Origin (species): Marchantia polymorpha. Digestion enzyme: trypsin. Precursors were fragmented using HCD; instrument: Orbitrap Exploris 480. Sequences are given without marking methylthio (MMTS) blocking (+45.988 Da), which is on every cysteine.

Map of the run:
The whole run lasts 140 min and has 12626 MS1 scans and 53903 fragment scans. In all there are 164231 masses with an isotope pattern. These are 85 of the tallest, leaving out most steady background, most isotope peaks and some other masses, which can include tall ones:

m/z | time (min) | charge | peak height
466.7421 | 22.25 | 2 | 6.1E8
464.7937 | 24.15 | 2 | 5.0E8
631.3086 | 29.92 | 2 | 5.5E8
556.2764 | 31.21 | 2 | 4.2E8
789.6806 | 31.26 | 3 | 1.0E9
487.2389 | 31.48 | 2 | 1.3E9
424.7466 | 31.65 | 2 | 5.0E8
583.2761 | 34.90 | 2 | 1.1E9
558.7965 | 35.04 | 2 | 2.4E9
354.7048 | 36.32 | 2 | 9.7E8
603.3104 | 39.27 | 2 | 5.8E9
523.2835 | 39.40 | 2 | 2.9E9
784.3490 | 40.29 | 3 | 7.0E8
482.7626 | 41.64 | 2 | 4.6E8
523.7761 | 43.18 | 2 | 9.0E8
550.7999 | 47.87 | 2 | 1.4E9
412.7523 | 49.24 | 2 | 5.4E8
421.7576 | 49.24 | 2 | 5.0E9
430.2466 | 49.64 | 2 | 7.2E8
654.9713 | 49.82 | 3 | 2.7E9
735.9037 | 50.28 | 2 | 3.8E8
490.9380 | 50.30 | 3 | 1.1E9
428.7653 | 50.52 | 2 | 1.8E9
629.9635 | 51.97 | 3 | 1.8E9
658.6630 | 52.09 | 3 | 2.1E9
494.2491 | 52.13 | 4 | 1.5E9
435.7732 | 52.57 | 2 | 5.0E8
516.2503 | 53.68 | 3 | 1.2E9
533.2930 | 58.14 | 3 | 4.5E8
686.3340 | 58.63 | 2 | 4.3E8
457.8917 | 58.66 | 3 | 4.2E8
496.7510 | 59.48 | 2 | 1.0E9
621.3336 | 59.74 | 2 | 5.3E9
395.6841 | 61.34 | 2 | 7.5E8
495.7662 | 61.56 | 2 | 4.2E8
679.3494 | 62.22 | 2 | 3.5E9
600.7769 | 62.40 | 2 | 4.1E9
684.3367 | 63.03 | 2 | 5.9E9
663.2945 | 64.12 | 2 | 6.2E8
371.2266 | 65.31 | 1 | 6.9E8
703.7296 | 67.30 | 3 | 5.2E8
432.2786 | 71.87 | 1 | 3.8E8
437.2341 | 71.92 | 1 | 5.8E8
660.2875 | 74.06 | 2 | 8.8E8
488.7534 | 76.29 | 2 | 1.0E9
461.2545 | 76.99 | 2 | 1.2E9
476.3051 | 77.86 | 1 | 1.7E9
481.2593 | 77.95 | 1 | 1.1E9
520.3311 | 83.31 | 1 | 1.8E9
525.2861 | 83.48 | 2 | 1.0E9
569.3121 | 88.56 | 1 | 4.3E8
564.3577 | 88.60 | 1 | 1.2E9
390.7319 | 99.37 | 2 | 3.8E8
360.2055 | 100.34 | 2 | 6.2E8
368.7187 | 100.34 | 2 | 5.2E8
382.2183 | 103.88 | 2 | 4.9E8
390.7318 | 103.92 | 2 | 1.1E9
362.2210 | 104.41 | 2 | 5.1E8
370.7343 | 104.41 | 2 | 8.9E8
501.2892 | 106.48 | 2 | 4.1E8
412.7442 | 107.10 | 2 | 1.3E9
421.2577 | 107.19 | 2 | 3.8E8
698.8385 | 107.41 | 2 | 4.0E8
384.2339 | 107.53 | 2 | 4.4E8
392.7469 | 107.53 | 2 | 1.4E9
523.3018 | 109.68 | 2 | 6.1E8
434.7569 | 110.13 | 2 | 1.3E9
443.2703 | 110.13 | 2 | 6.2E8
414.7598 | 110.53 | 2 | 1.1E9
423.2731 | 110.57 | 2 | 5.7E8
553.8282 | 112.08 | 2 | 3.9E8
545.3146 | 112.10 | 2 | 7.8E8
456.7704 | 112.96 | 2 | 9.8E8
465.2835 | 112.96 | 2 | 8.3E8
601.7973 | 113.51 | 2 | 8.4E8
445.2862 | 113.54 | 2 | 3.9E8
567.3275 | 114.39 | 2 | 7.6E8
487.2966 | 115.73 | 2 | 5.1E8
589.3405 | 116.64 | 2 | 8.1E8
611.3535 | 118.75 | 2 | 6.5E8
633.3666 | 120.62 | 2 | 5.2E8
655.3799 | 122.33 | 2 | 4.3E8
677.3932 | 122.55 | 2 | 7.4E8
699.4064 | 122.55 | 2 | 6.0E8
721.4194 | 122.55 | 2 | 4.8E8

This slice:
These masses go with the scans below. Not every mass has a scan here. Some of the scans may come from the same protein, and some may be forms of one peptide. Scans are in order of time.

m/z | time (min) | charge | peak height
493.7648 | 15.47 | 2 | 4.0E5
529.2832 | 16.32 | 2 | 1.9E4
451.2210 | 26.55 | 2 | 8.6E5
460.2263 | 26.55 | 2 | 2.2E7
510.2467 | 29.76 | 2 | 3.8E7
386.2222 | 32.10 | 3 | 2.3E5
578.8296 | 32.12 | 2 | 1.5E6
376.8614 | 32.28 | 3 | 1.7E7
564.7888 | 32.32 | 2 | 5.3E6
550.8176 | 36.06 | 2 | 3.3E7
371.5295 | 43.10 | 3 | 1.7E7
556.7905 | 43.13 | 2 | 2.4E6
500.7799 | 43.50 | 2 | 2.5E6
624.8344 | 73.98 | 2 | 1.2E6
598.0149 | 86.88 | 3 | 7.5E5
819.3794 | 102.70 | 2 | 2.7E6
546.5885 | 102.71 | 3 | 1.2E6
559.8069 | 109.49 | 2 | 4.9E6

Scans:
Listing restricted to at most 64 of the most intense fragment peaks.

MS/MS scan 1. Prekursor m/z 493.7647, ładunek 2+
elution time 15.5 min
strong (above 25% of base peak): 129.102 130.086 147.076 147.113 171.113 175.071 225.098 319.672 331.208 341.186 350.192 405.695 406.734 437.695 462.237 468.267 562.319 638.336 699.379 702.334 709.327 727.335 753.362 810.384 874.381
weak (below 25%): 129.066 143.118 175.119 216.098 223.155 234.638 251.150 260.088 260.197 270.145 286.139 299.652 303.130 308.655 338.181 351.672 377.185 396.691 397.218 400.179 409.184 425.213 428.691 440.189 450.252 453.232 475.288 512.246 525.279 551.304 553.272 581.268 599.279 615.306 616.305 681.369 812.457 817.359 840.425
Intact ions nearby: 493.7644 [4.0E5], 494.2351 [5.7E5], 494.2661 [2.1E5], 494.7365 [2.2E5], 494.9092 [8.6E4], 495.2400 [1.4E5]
Best candidate: SSLHSSQLK
Conf.: 0.99
Alternative assignments: -
Identified fragments:
129.102: y1-H2O
130.086: y1-NH3
147.076: a2
147.113: y1
175.071: b2
260.197: y2
270.145: b3-H2O
303.130: SSQ internal
338.181: SLH internal
341.186: y6-H2O^2+
350.192: y6^2+
397.218: a4
406.734: y7^2+
425.213: b4
440.189: HSSQ internal
450.252: y8^2+
475.288: y4
512.246: b5
562.319: y5
581.268: b6-H2O
599.279: b6
681.369: y6-H2O
699.379: y6
709.327: b7-H2O
727.335: b7
812.457: y7
840.425: b8

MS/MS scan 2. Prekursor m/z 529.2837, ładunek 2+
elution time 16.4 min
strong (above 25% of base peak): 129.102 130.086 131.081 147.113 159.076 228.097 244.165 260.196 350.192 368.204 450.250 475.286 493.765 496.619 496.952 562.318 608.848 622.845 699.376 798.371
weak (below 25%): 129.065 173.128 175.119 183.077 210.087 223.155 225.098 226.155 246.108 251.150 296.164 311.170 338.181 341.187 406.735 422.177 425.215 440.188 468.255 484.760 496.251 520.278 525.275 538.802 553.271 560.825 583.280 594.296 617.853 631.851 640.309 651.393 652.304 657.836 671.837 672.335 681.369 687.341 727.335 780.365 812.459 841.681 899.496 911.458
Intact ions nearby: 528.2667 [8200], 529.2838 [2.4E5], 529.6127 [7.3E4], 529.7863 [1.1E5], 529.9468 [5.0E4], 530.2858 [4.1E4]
Against scan 1, this peptide measures about 71.04 Da heavier. Recurring here: that scan's y2, y4, y5, y6, y6^2+, y7, y7^2+ and y8^2+. Moved by the same mass: scan 1's b2 to 246.108 (b3 here), b4 to 496.251 (b5 here), b5 to 583.280 (b6 here), b7 to 798.371 (b8 here), b8 to 911.458 (b9 here).
Best candidate: ASSLHSSQLK
Conf.: 0.99
Alternative assignments: -
Identified fragments:
129.102: y1-H2O
130.086: y1-NH3
131.081: a2
147.113: y1
159.076: b2
223.155: LH-CO internal
225.098: HS internal
228.097: b3-H2O
246.108: b3
251.150: LH internal
260.196: y2
338.181: SLH internal
350.192: y6^2+
406.735: y7^2+
425.215: SSLH internal
440.188: HSSQ internal
450.250: y8^2+
468.255: a5
475.286: y4
484.760: y9-H2O^2+
493.765: y9^2+
496.251: b5
520.278: prec-H2O^2+
562.318: y5
583.280: b6
652.304: b7-H2O
681.369: y6-H2O
699.376: y6
780.365: b8-H2O
798.371: b8
812.459: y7
899.496: y8
911.458: b9

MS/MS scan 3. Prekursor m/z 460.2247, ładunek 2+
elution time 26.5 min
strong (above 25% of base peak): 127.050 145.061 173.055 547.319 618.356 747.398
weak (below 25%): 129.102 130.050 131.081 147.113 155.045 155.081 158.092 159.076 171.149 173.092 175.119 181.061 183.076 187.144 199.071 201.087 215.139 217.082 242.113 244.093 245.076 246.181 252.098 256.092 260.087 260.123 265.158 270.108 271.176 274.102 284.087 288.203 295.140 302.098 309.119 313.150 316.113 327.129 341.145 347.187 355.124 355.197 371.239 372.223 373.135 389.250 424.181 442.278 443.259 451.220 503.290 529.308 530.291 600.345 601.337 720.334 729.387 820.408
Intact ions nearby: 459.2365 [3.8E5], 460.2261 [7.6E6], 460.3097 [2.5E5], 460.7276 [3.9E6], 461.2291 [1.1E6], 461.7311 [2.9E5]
Best candidate: GDEASATLR
Conf.: 0.99
Alternative assignments: -
Identified fragments:
131.081: AS-CO internal
145.061: a2
155.045: b2-H2O
155.081: AT-H2O internal
158.092: y1-NH3
159.076: AS internal
173.055: b2
173.092: AT internal
175.119: y1
183.076: EA-H2O internal
187.144: TL-CO internal
201.087: EA internal
215.139: TL internal
217.082: DE-CO internal
242.113: SAT-H2O internal
245.076: DE internal
260.123: SAT internal
265.158: y5-H2O^2+
271.176: y2-NH3
274.102: a3
284.087: b3-H2O
288.203: y2
302.098: b3
316.113: DEA internal
355.124: b4-H2O
371.239: y3-H2O
372.223: y3-NH3
373.135: b4
389.250: y3
442.278: y4-H2O
443.259: y4-NH3
451.220: prec-H2O^2+
529.308: y5-H2O
530.291: y5-NH3
547.319: y5
600.345: y6-H2O
618.356: y6
729.387: y7-H2O
747.398: y7

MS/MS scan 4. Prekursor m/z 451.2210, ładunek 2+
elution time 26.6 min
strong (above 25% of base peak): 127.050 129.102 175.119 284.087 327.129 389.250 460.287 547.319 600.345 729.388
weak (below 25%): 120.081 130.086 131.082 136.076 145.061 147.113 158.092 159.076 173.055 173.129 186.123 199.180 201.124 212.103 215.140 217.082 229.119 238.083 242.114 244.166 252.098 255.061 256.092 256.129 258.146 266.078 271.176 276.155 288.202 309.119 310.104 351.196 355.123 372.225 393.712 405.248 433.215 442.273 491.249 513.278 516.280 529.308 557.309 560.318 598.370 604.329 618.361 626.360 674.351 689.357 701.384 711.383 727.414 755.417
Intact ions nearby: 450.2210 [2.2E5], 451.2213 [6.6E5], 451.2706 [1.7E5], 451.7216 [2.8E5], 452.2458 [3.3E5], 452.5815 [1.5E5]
Compared with scan 3, this peptide measures about 18.01 Da lighter. Recurring here: that scan's b2, y1, y2, y3, y5 and y6. Moved by the same mass: scan 3's b3 to 284.087, b4 to 355.123, y7 to 729.388.
Best candidate: GDE(-h2o)ASATLR
Conf.: 0.85
Alternative assignments: GDEAS(-h2o)ATLR (0.05)
Same sequence; the site is what is uncertain.
Identified fragments (best match):
131.082: AS-CO internal
145.061: a2
158.092: y1-NH3
159.076: AS internal
173.055: b2
175.119: y1
215.140: TL internal
256.092: a3
266.078: b3-H2O
271.176: y2-NH3
284.087: b3
288.202: y2
327.129: a4
355.123: b4
372.225: y3-NH3
389.250: y3
442.273: y4-H2O
460.287: y4
529.308: y5-H2O
547.319: y5
600.345: y6-H2O
618.361: y6
711.383: y7-H2O
729.388: y7

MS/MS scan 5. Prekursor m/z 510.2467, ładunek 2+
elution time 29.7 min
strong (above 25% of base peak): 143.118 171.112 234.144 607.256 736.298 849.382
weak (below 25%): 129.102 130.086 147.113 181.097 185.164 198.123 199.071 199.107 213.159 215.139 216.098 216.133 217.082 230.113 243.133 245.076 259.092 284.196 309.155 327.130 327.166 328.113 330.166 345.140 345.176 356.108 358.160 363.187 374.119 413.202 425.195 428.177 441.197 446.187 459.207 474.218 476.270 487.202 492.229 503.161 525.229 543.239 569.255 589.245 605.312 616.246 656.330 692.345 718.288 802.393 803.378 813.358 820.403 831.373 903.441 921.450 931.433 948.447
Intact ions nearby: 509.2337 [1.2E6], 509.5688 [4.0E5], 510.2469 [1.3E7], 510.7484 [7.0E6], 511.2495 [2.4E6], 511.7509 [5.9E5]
Best candidate: AVLEDEESK
Conf.: 0.99
Alternative assignments: -
Identified fragments:
129.102: y1-H2O
130.086: y1-NH3
143.118: a2
147.113: y1
171.112: b2
185.164: VL-CO internal
199.071: ES-H2O internal
213.159: VL internal
215.139: LE-CO internal
216.133: y2-H2O
217.082: ES internal
234.144: y2
243.133: LE internal
245.076: ED internal
259.092: EE internal
284.196: b3
345.176: y3-H2O
356.108: EDE-H2O internal
358.160: LED internal
363.187: y3
374.119: EDE internal
425.195: y7^2+
474.218: y4-H2O
487.202: LEDE internal
492.229: y4
503.161: EDEE internal
589.245: y5-H2O
607.256: y5
718.288: y6-H2O
736.298: y6
831.373: y7-H2O
849.382: y7
948.447: y8

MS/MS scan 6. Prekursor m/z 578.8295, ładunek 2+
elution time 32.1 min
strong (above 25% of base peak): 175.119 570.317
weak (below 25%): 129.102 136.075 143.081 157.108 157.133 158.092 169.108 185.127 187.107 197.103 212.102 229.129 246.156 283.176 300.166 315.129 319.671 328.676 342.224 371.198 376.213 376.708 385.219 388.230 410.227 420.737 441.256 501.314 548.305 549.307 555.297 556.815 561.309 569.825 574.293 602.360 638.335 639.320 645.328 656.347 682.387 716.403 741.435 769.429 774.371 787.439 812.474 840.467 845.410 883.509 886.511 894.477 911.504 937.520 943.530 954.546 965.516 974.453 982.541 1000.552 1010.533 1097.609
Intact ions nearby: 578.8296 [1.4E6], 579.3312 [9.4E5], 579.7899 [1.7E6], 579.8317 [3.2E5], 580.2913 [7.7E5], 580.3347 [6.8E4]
Best candidate: RGGVANTLAAAR
Conf.: 0.99
Alternative assignments: -
Identified fragments:
143.081: AA internal
157.108: y1-H2O
158.092: y1-NH3
175.119: y1
197.103: b2-NH3
229.129: y2-NH3
246.156: y2
300.166: y3-NH3
319.671: b7-H2O^2+
328.676: b7^2+
376.213: b8-H2O^2+
376.708: b8-NH3^2+
385.219: b8^2+
388.230: y4
420.737: b9^2+
441.256: b5
501.314: y5
555.297: b6
569.825: prec-H2O^2+
570.317: prec-NH3^2+
602.360: y6
638.335: b7-H2O
639.320: b7-NH3
656.347: b7
716.403: y7
741.435: a8
769.429: b8
787.439: y8
812.474: a9
840.467: b9
883.509: a10
886.511: y9
894.477: b10-NH3
911.504: b10
943.530: y10
954.546: a11
965.516: b11-NH3
982.541: b11
1000.552: y11
Probable second peptide in the scan: LAEAEAAQEAR, 2+, precursor 579.79. Ions: b2 185.127, y5 574.293, y6 645.328, y7 774.371, y8 845.410, y9 974.453

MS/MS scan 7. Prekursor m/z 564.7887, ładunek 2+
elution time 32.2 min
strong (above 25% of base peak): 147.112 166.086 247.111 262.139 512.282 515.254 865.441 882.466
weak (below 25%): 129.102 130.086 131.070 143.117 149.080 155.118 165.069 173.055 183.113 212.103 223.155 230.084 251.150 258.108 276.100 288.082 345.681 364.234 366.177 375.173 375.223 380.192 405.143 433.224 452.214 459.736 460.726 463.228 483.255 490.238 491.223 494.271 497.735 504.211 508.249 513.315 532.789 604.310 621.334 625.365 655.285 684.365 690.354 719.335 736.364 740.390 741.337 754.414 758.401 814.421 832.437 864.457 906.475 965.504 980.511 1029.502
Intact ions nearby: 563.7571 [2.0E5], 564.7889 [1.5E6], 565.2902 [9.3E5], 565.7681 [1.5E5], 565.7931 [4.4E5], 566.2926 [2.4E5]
Best candidate: VM(ox)QEIHLDK
Conf.: 0.99
Alternative assignments: -
Identified fragments:
129.102: y1-H2O
130.086: y1-NH3
147.112: y1
183.113: b2-CH4SO
223.155: IH-CO internal
247.111: b2
251.150: IH internal
258.108: QE internal
262.139: y2
276.100: M(ox)Q internal
364.234: IHL internal
366.177: HLD internal
375.173: b3
375.223: y3
380.192: EIH internal
405.143: M(ox)QE internal
433.224: y7-NH3^2+
483.255: y8-CH4SO^2+
494.271: y4-H2O
504.211: b4
508.249: QEIH internal
512.282: y4
515.254: y8^2+
532.789: prec-CH4SO^2+
625.365: y5
690.354: b6-CH4SO
754.414: y6
864.457: y7-H2O
865.441: y7-NH3
882.466: y7
965.504: y8-CH4SO
1029.502: y8

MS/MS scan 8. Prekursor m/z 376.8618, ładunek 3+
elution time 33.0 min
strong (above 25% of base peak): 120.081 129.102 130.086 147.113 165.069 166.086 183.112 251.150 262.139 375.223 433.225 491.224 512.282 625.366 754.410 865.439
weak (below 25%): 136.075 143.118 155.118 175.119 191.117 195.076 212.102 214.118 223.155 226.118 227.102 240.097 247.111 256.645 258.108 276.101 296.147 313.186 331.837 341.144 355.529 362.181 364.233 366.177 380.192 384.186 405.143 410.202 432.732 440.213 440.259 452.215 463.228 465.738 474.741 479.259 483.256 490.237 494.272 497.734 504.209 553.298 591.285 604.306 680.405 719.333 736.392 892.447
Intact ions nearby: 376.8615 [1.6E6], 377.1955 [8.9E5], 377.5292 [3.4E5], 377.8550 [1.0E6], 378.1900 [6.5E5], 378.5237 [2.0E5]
The same neutral mass as scan 7, in a different charge state. Recurring here: that scan's b2, b4, y1, y2, y3, y4, y5 and y6.
Best candidate: VM(ox)QEIHLDK
Conf.: 0.99
Alternative assignments: -
Identified fragments:
129.102: y1-H2O
130.086: y1-NH3
147.113: y1
183.112: b2-CH4SO
247.111: b2
256.645: y4^2+
262.139: y2
313.186: y5^2+
355.529: prec-CH4SO^3+
362.181: EIH-H2O internal
364.233: IHL internal
366.177: HLD internal
375.223: y3
380.192: EIH internal
405.143: M(ox)QE internal
432.732: y7-H2O^2+
433.225: y7-NH3^2+
440.213: b4-CH4SO
479.259: IHLD internal
494.272: y4-H2O
504.209: b4
512.282: y4
553.298: b5-CH4SO
625.366: y5
736.392: y6-H2O
754.410: y6
865.439: y7-NH3

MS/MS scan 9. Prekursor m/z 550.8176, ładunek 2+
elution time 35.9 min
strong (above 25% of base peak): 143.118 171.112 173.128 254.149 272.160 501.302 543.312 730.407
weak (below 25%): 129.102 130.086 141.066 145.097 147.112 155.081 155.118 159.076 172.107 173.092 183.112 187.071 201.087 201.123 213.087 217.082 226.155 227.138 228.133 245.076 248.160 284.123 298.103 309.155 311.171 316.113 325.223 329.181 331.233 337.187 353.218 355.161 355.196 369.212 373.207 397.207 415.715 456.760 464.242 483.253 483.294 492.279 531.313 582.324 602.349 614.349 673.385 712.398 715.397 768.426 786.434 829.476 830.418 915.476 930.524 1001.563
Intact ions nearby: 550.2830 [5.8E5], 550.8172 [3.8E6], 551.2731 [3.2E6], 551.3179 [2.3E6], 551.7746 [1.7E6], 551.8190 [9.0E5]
Best candidate: VATVGATPGVTK
Conf.: 0.99
Alternative assignments: -
Identified fragments:
129.102: y1-H2O
130.086: y1-NH3
143.118: a2
145.097: AT-CO internal
147.112: y1
155.081: PG internal
171.112: b2
173.092: AT internal
173.128: TV-CO internal
183.112: TV-H2O internal
201.123: TV internal
228.133: VGA internal
248.160: y2
254.149: b3-H2O
272.160: b3
329.181: ATVG internal
353.218: b4-H2O
355.196: TPGV internal
456.760: y10-H2O^2+
483.294: y5-H2O
492.279: y11-H2O^2+
501.302: y5
582.324: b7-H2O
602.349: y6
673.385: y7
712.398: y8-H2O
730.407: y8
829.476: y9
930.524: y10
1001.563: y11
Probable second peptide in the scan: ADEATAPDAIK, 2+, precursor 551.27. Ions: b2 187.071, b3 316.113, y3 331.233, y5 543.312, y6 614.349, y7 715.397, y8 786.434, y9 915.476

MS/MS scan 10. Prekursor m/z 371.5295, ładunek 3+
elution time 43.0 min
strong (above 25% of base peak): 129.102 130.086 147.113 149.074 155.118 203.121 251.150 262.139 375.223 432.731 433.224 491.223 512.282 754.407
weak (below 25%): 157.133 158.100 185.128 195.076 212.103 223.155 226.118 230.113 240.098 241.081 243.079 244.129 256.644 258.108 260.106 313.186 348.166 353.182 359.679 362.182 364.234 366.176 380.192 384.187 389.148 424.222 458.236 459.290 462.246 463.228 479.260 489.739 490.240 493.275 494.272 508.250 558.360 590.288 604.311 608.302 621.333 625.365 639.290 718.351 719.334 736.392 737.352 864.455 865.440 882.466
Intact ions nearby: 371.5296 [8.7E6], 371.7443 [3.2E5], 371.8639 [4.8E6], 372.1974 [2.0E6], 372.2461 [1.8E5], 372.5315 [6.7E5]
Relative to scan 7, the neutral mass is about 16.00 Da lighter. The peaks in common include that scan's y1, y2, y3, y4, y5, y6 and y7.
Best candidate: VMQEIHLDK
Conf.: 0.99
Alternative assignments: -
Identified fragments:
129.102: y1-H2O
130.086: y1-NH3
147.113: y1
203.121: a2
223.155: IH-CO internal
230.113: QE-CO internal
240.098: QE-H2O internal
244.129: y2-H2O
251.150: IH internal
256.644: y4^2+
258.108: QE internal
260.106: MQ internal
262.139: y2
313.186: y5^2+
362.182: EIH-H2O internal
364.234: IHL internal
366.176: HLD internal
375.223: y3
380.192: EIH internal
389.148: MQE internal
432.731: y7-H2O^2+
433.224: y7-NH3^2+
479.260: IHLD internal
493.275: EIHL internal
494.272: y4-H2O
508.250: QEIH internal
512.282: y4
625.365: y5
736.392: y6-H2O
754.407: y6
864.455: y7-H2O
865.440: y7-NH3
882.466: y7

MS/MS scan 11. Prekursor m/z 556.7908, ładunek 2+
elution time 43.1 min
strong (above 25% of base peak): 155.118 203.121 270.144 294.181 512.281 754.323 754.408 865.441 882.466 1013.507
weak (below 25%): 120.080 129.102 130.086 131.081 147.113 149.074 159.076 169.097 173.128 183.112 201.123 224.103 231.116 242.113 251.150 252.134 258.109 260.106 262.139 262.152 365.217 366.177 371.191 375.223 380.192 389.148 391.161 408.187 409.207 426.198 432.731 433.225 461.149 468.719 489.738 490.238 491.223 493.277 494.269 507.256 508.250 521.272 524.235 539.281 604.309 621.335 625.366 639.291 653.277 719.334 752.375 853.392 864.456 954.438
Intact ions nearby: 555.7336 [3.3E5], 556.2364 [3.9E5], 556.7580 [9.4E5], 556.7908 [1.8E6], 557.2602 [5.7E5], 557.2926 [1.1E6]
Same neutral mass as scan 10, at another charge and at about the same time. Recurring here: scan 10's y1, y2, y3, y4, y5, y6 and y7.
Best candidate: VMQEIHLDK
Conf.: 0.99
Alternative assignments: -
Identified fragments:
129.102: y1-H2O
130.086: y1-NH3
147.113: y1
203.121: a2
231.116: b2
251.150: IH internal
258.109: QE internal
260.106: MQ internal
262.139: y2
366.177: HLD internal
371.191: QEI internal
375.223: y3
380.192: EIH internal
389.148: MQE internal
432.731: y7-H2O^2+
433.225: y7-NH3^2+
493.277: EIHL internal
494.269: y4-H2O
507.256: y8^2+
508.250: QEIH internal
512.281: y4
625.366: y5
754.408: y6
864.456: y7-H2O
865.441: y7-NH3
882.466: y7
1013.507: y8

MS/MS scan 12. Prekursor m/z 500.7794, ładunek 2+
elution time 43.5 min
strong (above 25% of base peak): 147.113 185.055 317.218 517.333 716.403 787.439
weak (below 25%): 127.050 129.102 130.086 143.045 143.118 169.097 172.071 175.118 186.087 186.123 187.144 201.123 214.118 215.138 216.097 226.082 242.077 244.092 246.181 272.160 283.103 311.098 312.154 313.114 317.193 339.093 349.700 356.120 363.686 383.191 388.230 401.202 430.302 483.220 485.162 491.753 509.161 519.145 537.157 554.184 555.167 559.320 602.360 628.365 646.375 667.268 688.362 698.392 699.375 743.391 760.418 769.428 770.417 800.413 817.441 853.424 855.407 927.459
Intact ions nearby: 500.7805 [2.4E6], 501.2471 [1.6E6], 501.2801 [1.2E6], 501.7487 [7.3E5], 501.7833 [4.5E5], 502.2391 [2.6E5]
Against scan 6, the neutral mass is about 156.10 Da lighter. Recurring here: that scan's y1, y4, y6, y7 and y8.
Best candidate: GGVANTLAAAR
Conf.: 0.99
Alternative assignments: -
Identified fragments:
175.118: y1
186.123: a3
214.118: b3
317.193: y3
349.700: y7-H2O^2+
388.230: y4
483.220: b6-NH3
602.360: y6
698.392: y7-H2O
699.375: y7-NH3
716.403: y7
769.428: y8-H2O
770.417: y8-NH3
787.439: y8

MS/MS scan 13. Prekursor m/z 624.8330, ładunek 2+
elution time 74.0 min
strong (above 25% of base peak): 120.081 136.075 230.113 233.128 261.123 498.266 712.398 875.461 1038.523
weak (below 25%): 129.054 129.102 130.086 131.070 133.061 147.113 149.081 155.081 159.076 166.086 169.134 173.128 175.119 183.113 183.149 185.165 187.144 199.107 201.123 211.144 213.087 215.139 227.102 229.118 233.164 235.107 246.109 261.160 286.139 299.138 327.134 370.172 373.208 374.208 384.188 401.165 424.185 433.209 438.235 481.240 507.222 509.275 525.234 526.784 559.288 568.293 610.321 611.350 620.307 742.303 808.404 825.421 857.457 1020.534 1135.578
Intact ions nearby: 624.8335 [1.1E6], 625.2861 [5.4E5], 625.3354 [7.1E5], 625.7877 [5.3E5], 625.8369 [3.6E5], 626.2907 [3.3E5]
Best candidate: IPYYTLPPER
Conf.: 0.99
Alternative assignments: -
Identified fragments:
136.075: imm Y
175.119: y1
183.149: a2
187.144: TL-CO internal
199.107: PE-CO internal
211.144: b2
215.139: TL internal
227.102: PE internal
233.128: PY-CO internal
261.123: PY internal
299.138: YY-CO internal
327.134: YY internal
374.208: b3
384.188: y3-NH3
424.185: PYY internal
438.235: y7^2+
481.240: y4-NH3
498.266: y4
525.234: PYYT internal
559.288: y9-H2O^2+
568.293: y9^2+
611.350: y5
620.307: b5-H2O
712.398: y6
857.457: y7-H2O
875.461: y7
1038.523: y8
1135.578: y9

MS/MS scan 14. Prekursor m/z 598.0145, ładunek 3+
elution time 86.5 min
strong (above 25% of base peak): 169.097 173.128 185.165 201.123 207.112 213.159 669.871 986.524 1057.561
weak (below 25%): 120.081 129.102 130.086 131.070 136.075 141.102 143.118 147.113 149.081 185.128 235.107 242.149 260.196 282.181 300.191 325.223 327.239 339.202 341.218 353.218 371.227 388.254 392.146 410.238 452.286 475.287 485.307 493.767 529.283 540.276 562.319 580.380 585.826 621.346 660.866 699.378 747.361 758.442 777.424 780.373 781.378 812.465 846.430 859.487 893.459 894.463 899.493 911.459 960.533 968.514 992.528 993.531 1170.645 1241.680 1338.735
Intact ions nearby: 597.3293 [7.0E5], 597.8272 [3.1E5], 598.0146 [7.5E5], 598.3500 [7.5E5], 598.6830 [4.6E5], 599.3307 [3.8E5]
Compared with scan 2, this peptide measures about 734.47 Da heavier. Shared peaks include scan 2's y1, y2, y4, y5, y6, y7, y8 and y9^2+.
Best candidate: VIAGLPALASSLHSSQLK
Conf.: 0.99
Alternative assignments: -
Identified fragments:
129.102: y1-H2O
130.086: y1-NH3
141.102: PA-CO internal
147.113: y1
169.097: PA internal
173.128: SL-CO internal
185.128: IA internal
185.165: a2
201.123: SL internal
213.159: b2
242.149: QL internal
260.196: y2
282.181: LPA internal
339.202: AGLP internal
341.218: b4
353.218: PALA internal
371.227: y3-NH3
388.254: y3
475.287: y4
493.767: y9^2+
529.283: y10^2+
562.319: y5
585.826: y11^2+
621.346: y12^2+
660.866: y13-H2O^2+
669.871: y13^2+
699.378: y6
812.465: y7
899.493: y8
968.514: y9-H2O
986.524: y9
1057.561: y10
1170.645: y11
1241.680: y12
1338.735: y13

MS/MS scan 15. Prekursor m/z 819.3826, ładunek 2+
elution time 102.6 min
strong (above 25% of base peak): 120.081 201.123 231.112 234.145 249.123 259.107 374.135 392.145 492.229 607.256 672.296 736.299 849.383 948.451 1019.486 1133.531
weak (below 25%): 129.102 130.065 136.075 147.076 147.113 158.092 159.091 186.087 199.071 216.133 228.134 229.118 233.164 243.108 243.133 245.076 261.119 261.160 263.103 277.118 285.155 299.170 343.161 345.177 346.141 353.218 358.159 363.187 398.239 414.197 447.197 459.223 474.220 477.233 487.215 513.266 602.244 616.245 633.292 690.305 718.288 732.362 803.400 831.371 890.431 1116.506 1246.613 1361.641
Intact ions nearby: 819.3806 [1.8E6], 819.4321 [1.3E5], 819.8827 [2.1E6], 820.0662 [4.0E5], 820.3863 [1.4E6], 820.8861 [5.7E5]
Against scan 5, this peptide measures about 618.27 Da heavier. Shared peaks include scan 5's y1, y2, y3, y4, y5, y6, y7 and y8.
Best candidate: EFDINAVLEDEESK
Conf.: 0.99
Alternative assignments: -
Identified fragments:
120.081: imm F
129.102: y1-H2O
147.113: y1
158.092: NA-CO internal
186.087: NA internal
201.123: DI-CO internal
216.133: y2-H2O
228.134: IN internal
229.118: DI internal
234.145: y2
243.133: LE internal
245.076: ED internal
249.123: a2
259.107: b2-H2O
263.103: FD internal
277.118: b2
285.155: NAV internal
299.170: INA internal
343.161: DIN internal
345.177: y3-H2O
358.159: LED internal
363.187: y3
374.135: b3-H2O
392.145: b3
398.239: INAV internal
414.197: DINA internal
474.220: y4-H2O
487.215: b4-H2O
492.229: y4
602.244: b5-NH3
607.256: y5
672.296: b6-H2O
690.305: b6
718.288: y6-H2O
736.299: y6
831.371: y7-H2O
849.383: y7
948.451: y8
1019.486: y9
1116.506: y10-NH3
1133.531: y10
1246.613: y11
1361.641: y12

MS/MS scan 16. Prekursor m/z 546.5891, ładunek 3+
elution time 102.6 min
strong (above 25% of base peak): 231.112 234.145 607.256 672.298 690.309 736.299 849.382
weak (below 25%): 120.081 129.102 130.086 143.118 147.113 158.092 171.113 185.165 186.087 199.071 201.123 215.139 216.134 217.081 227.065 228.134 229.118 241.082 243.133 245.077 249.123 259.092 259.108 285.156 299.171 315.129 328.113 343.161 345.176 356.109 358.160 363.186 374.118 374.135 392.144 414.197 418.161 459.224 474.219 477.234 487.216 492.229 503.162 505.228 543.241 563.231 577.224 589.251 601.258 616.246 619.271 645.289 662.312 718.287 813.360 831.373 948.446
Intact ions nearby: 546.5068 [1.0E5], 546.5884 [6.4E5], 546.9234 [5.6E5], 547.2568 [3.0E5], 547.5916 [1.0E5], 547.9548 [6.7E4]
The same neutral mass as scan 15, in a different charge state and at about the same time. The peaks in common include that scan's y1, y2, y3, y4, y5, y6, y7 and y8.
Best candidate: EFDINAVLEDEESK
Conf.: 0.99
Alternative assignments: -
Identified fragments:
120.081: imm F
129.102: y1-H2O
130.086: y1-NH3
143.118: AV-CO internal
147.113: y1
158.092: NA-CO internal
171.113: AV internal
186.087: NA internal
199.071: ES-H2O internal
201.123: DI-CO internal
215.139: LE-CO internal
216.134: y2-H2O
217.081: ES internal
227.065: ED-H2O internal
228.134: IN internal
229.118: DI internal
234.145: y2
241.082: EE-H2O internal
243.133: LE internal
245.077: ED internal
249.123: a2
259.092: EE internal
259.108: b2-H2O
285.156: NAV internal
299.171: INA internal
343.161: DIN internal
345.176: y3-H2O
356.109: EDE-H2O internal
358.160: LED internal
363.186: y3
374.118: EDE internal
374.135: b3-H2O
392.144: b3
414.197: DINA internal
474.219: y4-H2O
477.234: a4
487.216: b4-H2O
492.229: y4
503.162: EDEE internal
505.228: b4
589.251: y5-H2O
601.258: b5-H2O
607.256: y5
619.271: b5
662.312: a6
672.298: b6-H2O
690.309: b6
718.287: y6-H2O
736.299: y6
831.373: y7-H2O
849.382: y7
948.446: y8

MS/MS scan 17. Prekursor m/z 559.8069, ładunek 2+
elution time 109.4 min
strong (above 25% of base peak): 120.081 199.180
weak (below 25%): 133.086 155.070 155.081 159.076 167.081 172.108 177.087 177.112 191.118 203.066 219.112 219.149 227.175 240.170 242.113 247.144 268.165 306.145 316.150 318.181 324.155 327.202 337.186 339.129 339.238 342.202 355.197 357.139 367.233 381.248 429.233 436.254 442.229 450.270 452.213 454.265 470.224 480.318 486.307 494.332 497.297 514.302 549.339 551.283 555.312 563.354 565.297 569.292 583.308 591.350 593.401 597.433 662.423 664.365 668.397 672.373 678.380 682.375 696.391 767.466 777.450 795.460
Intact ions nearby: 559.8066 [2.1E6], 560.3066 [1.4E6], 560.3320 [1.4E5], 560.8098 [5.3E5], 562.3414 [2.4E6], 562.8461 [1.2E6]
Best candidate: LLDSPGIVFAS
Conf.: 0.99
Alternative assignments: -
Identified fragments:
120.081: imm F
155.081: PG internal
159.076: y2-H2O
177.087: y2
191.118: FA-CO internal
199.180: a2
203.066: DS internal
219.112: FA internal
219.149: VF-CO internal
227.175: b2
242.113: SPG internal
247.144: VF internal
268.165: PGI internal
306.145: y3-H2O
316.150: LDS internal
318.181: VFA internal
324.155: y3
342.202: b3
355.197: SPGI internal
357.139: DSPG internal
367.233: PGIV internal
429.233: b4
514.302: PGIVF internal
555.312: a6
565.297: b6-H2O
583.308: b6
668.397: a7
672.373: y7-H2O
678.380: b7-H2O
696.391: b7
767.466: a8
777.450: b8-H2O
795.460: b8

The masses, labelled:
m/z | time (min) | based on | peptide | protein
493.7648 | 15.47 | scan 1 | SSLHSSQLK | CP-type G domain-containing protein (A0A176VR49)
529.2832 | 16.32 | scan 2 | ASSLHSSQLK | CP-type G domain-containing protein (A0A176VR49)
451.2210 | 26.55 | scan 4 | GDE(-h2o)ASATLR (site uncertain) | CP-type G domain-containing protein (A0A176VR49)
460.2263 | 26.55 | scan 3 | GDEASATLR | CP-type G domain-containing protein (A0A176VR49)
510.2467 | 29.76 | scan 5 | AVLEDEESK | CP-type G domain-containing protein (A0A176VR49)
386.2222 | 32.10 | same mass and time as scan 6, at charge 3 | RGGVANTLAAAR | CP-type G domain-containing protein (A0A176VR49)
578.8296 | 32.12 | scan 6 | RGGVANTLAAAR | CP-type G domain-containing protein (A0A176VR49)
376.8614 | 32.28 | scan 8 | VM(ox)QEIHLDK | CP-type G domain-containing protein (A0A176VR49)
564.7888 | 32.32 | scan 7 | VM(ox)QEIHLDK | CP-type G domain-containing protein (A0A176VR49)
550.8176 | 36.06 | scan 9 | VATVGATPGVTK | CP-type G domain-containing protein (A0A176VR49)
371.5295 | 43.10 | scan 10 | VMQEIHLDK | CP-type G domain-containing protein (A0A176VR49)
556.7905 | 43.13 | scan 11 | VMQEIHLDK | CP-type G domain-containing protein (A0A176VR49)
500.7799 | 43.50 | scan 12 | GGVANTLAAAR | CP-type G domain-containing protein (A0A176VR49)
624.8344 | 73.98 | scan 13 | IPYYTLPPER | CP-type G domain-containing protein (A0A176VR49)
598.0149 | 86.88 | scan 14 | VIAGLPALASSLHSSQLK | CP-type G domain-containing protein (A0A176VR49)
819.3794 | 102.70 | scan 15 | EFDINAVLEDEESK | CP-type G domain-containing protein (A0A176VR49)
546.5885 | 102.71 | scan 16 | EFDINAVLEDEESK | CP-type G domain-containing protein (A0A176VR49)
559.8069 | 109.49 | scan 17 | LLDSPGIVFAS | CP-type G domain-containing protein (A0A176VR49)

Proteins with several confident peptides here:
- Scans 1, 2, 3, 4, 5, 6, 7, 8, 9, 10, 11, 12, 13, 14, 15, 16 and 17: 12 peptides of CP-type G domain-containing protein (AXG93_4697s1010, A0A176VR49). These scans cover residues 301-321, 325-335, 338-346, 401-412, 423-432 and 450-481 of its 520 residues.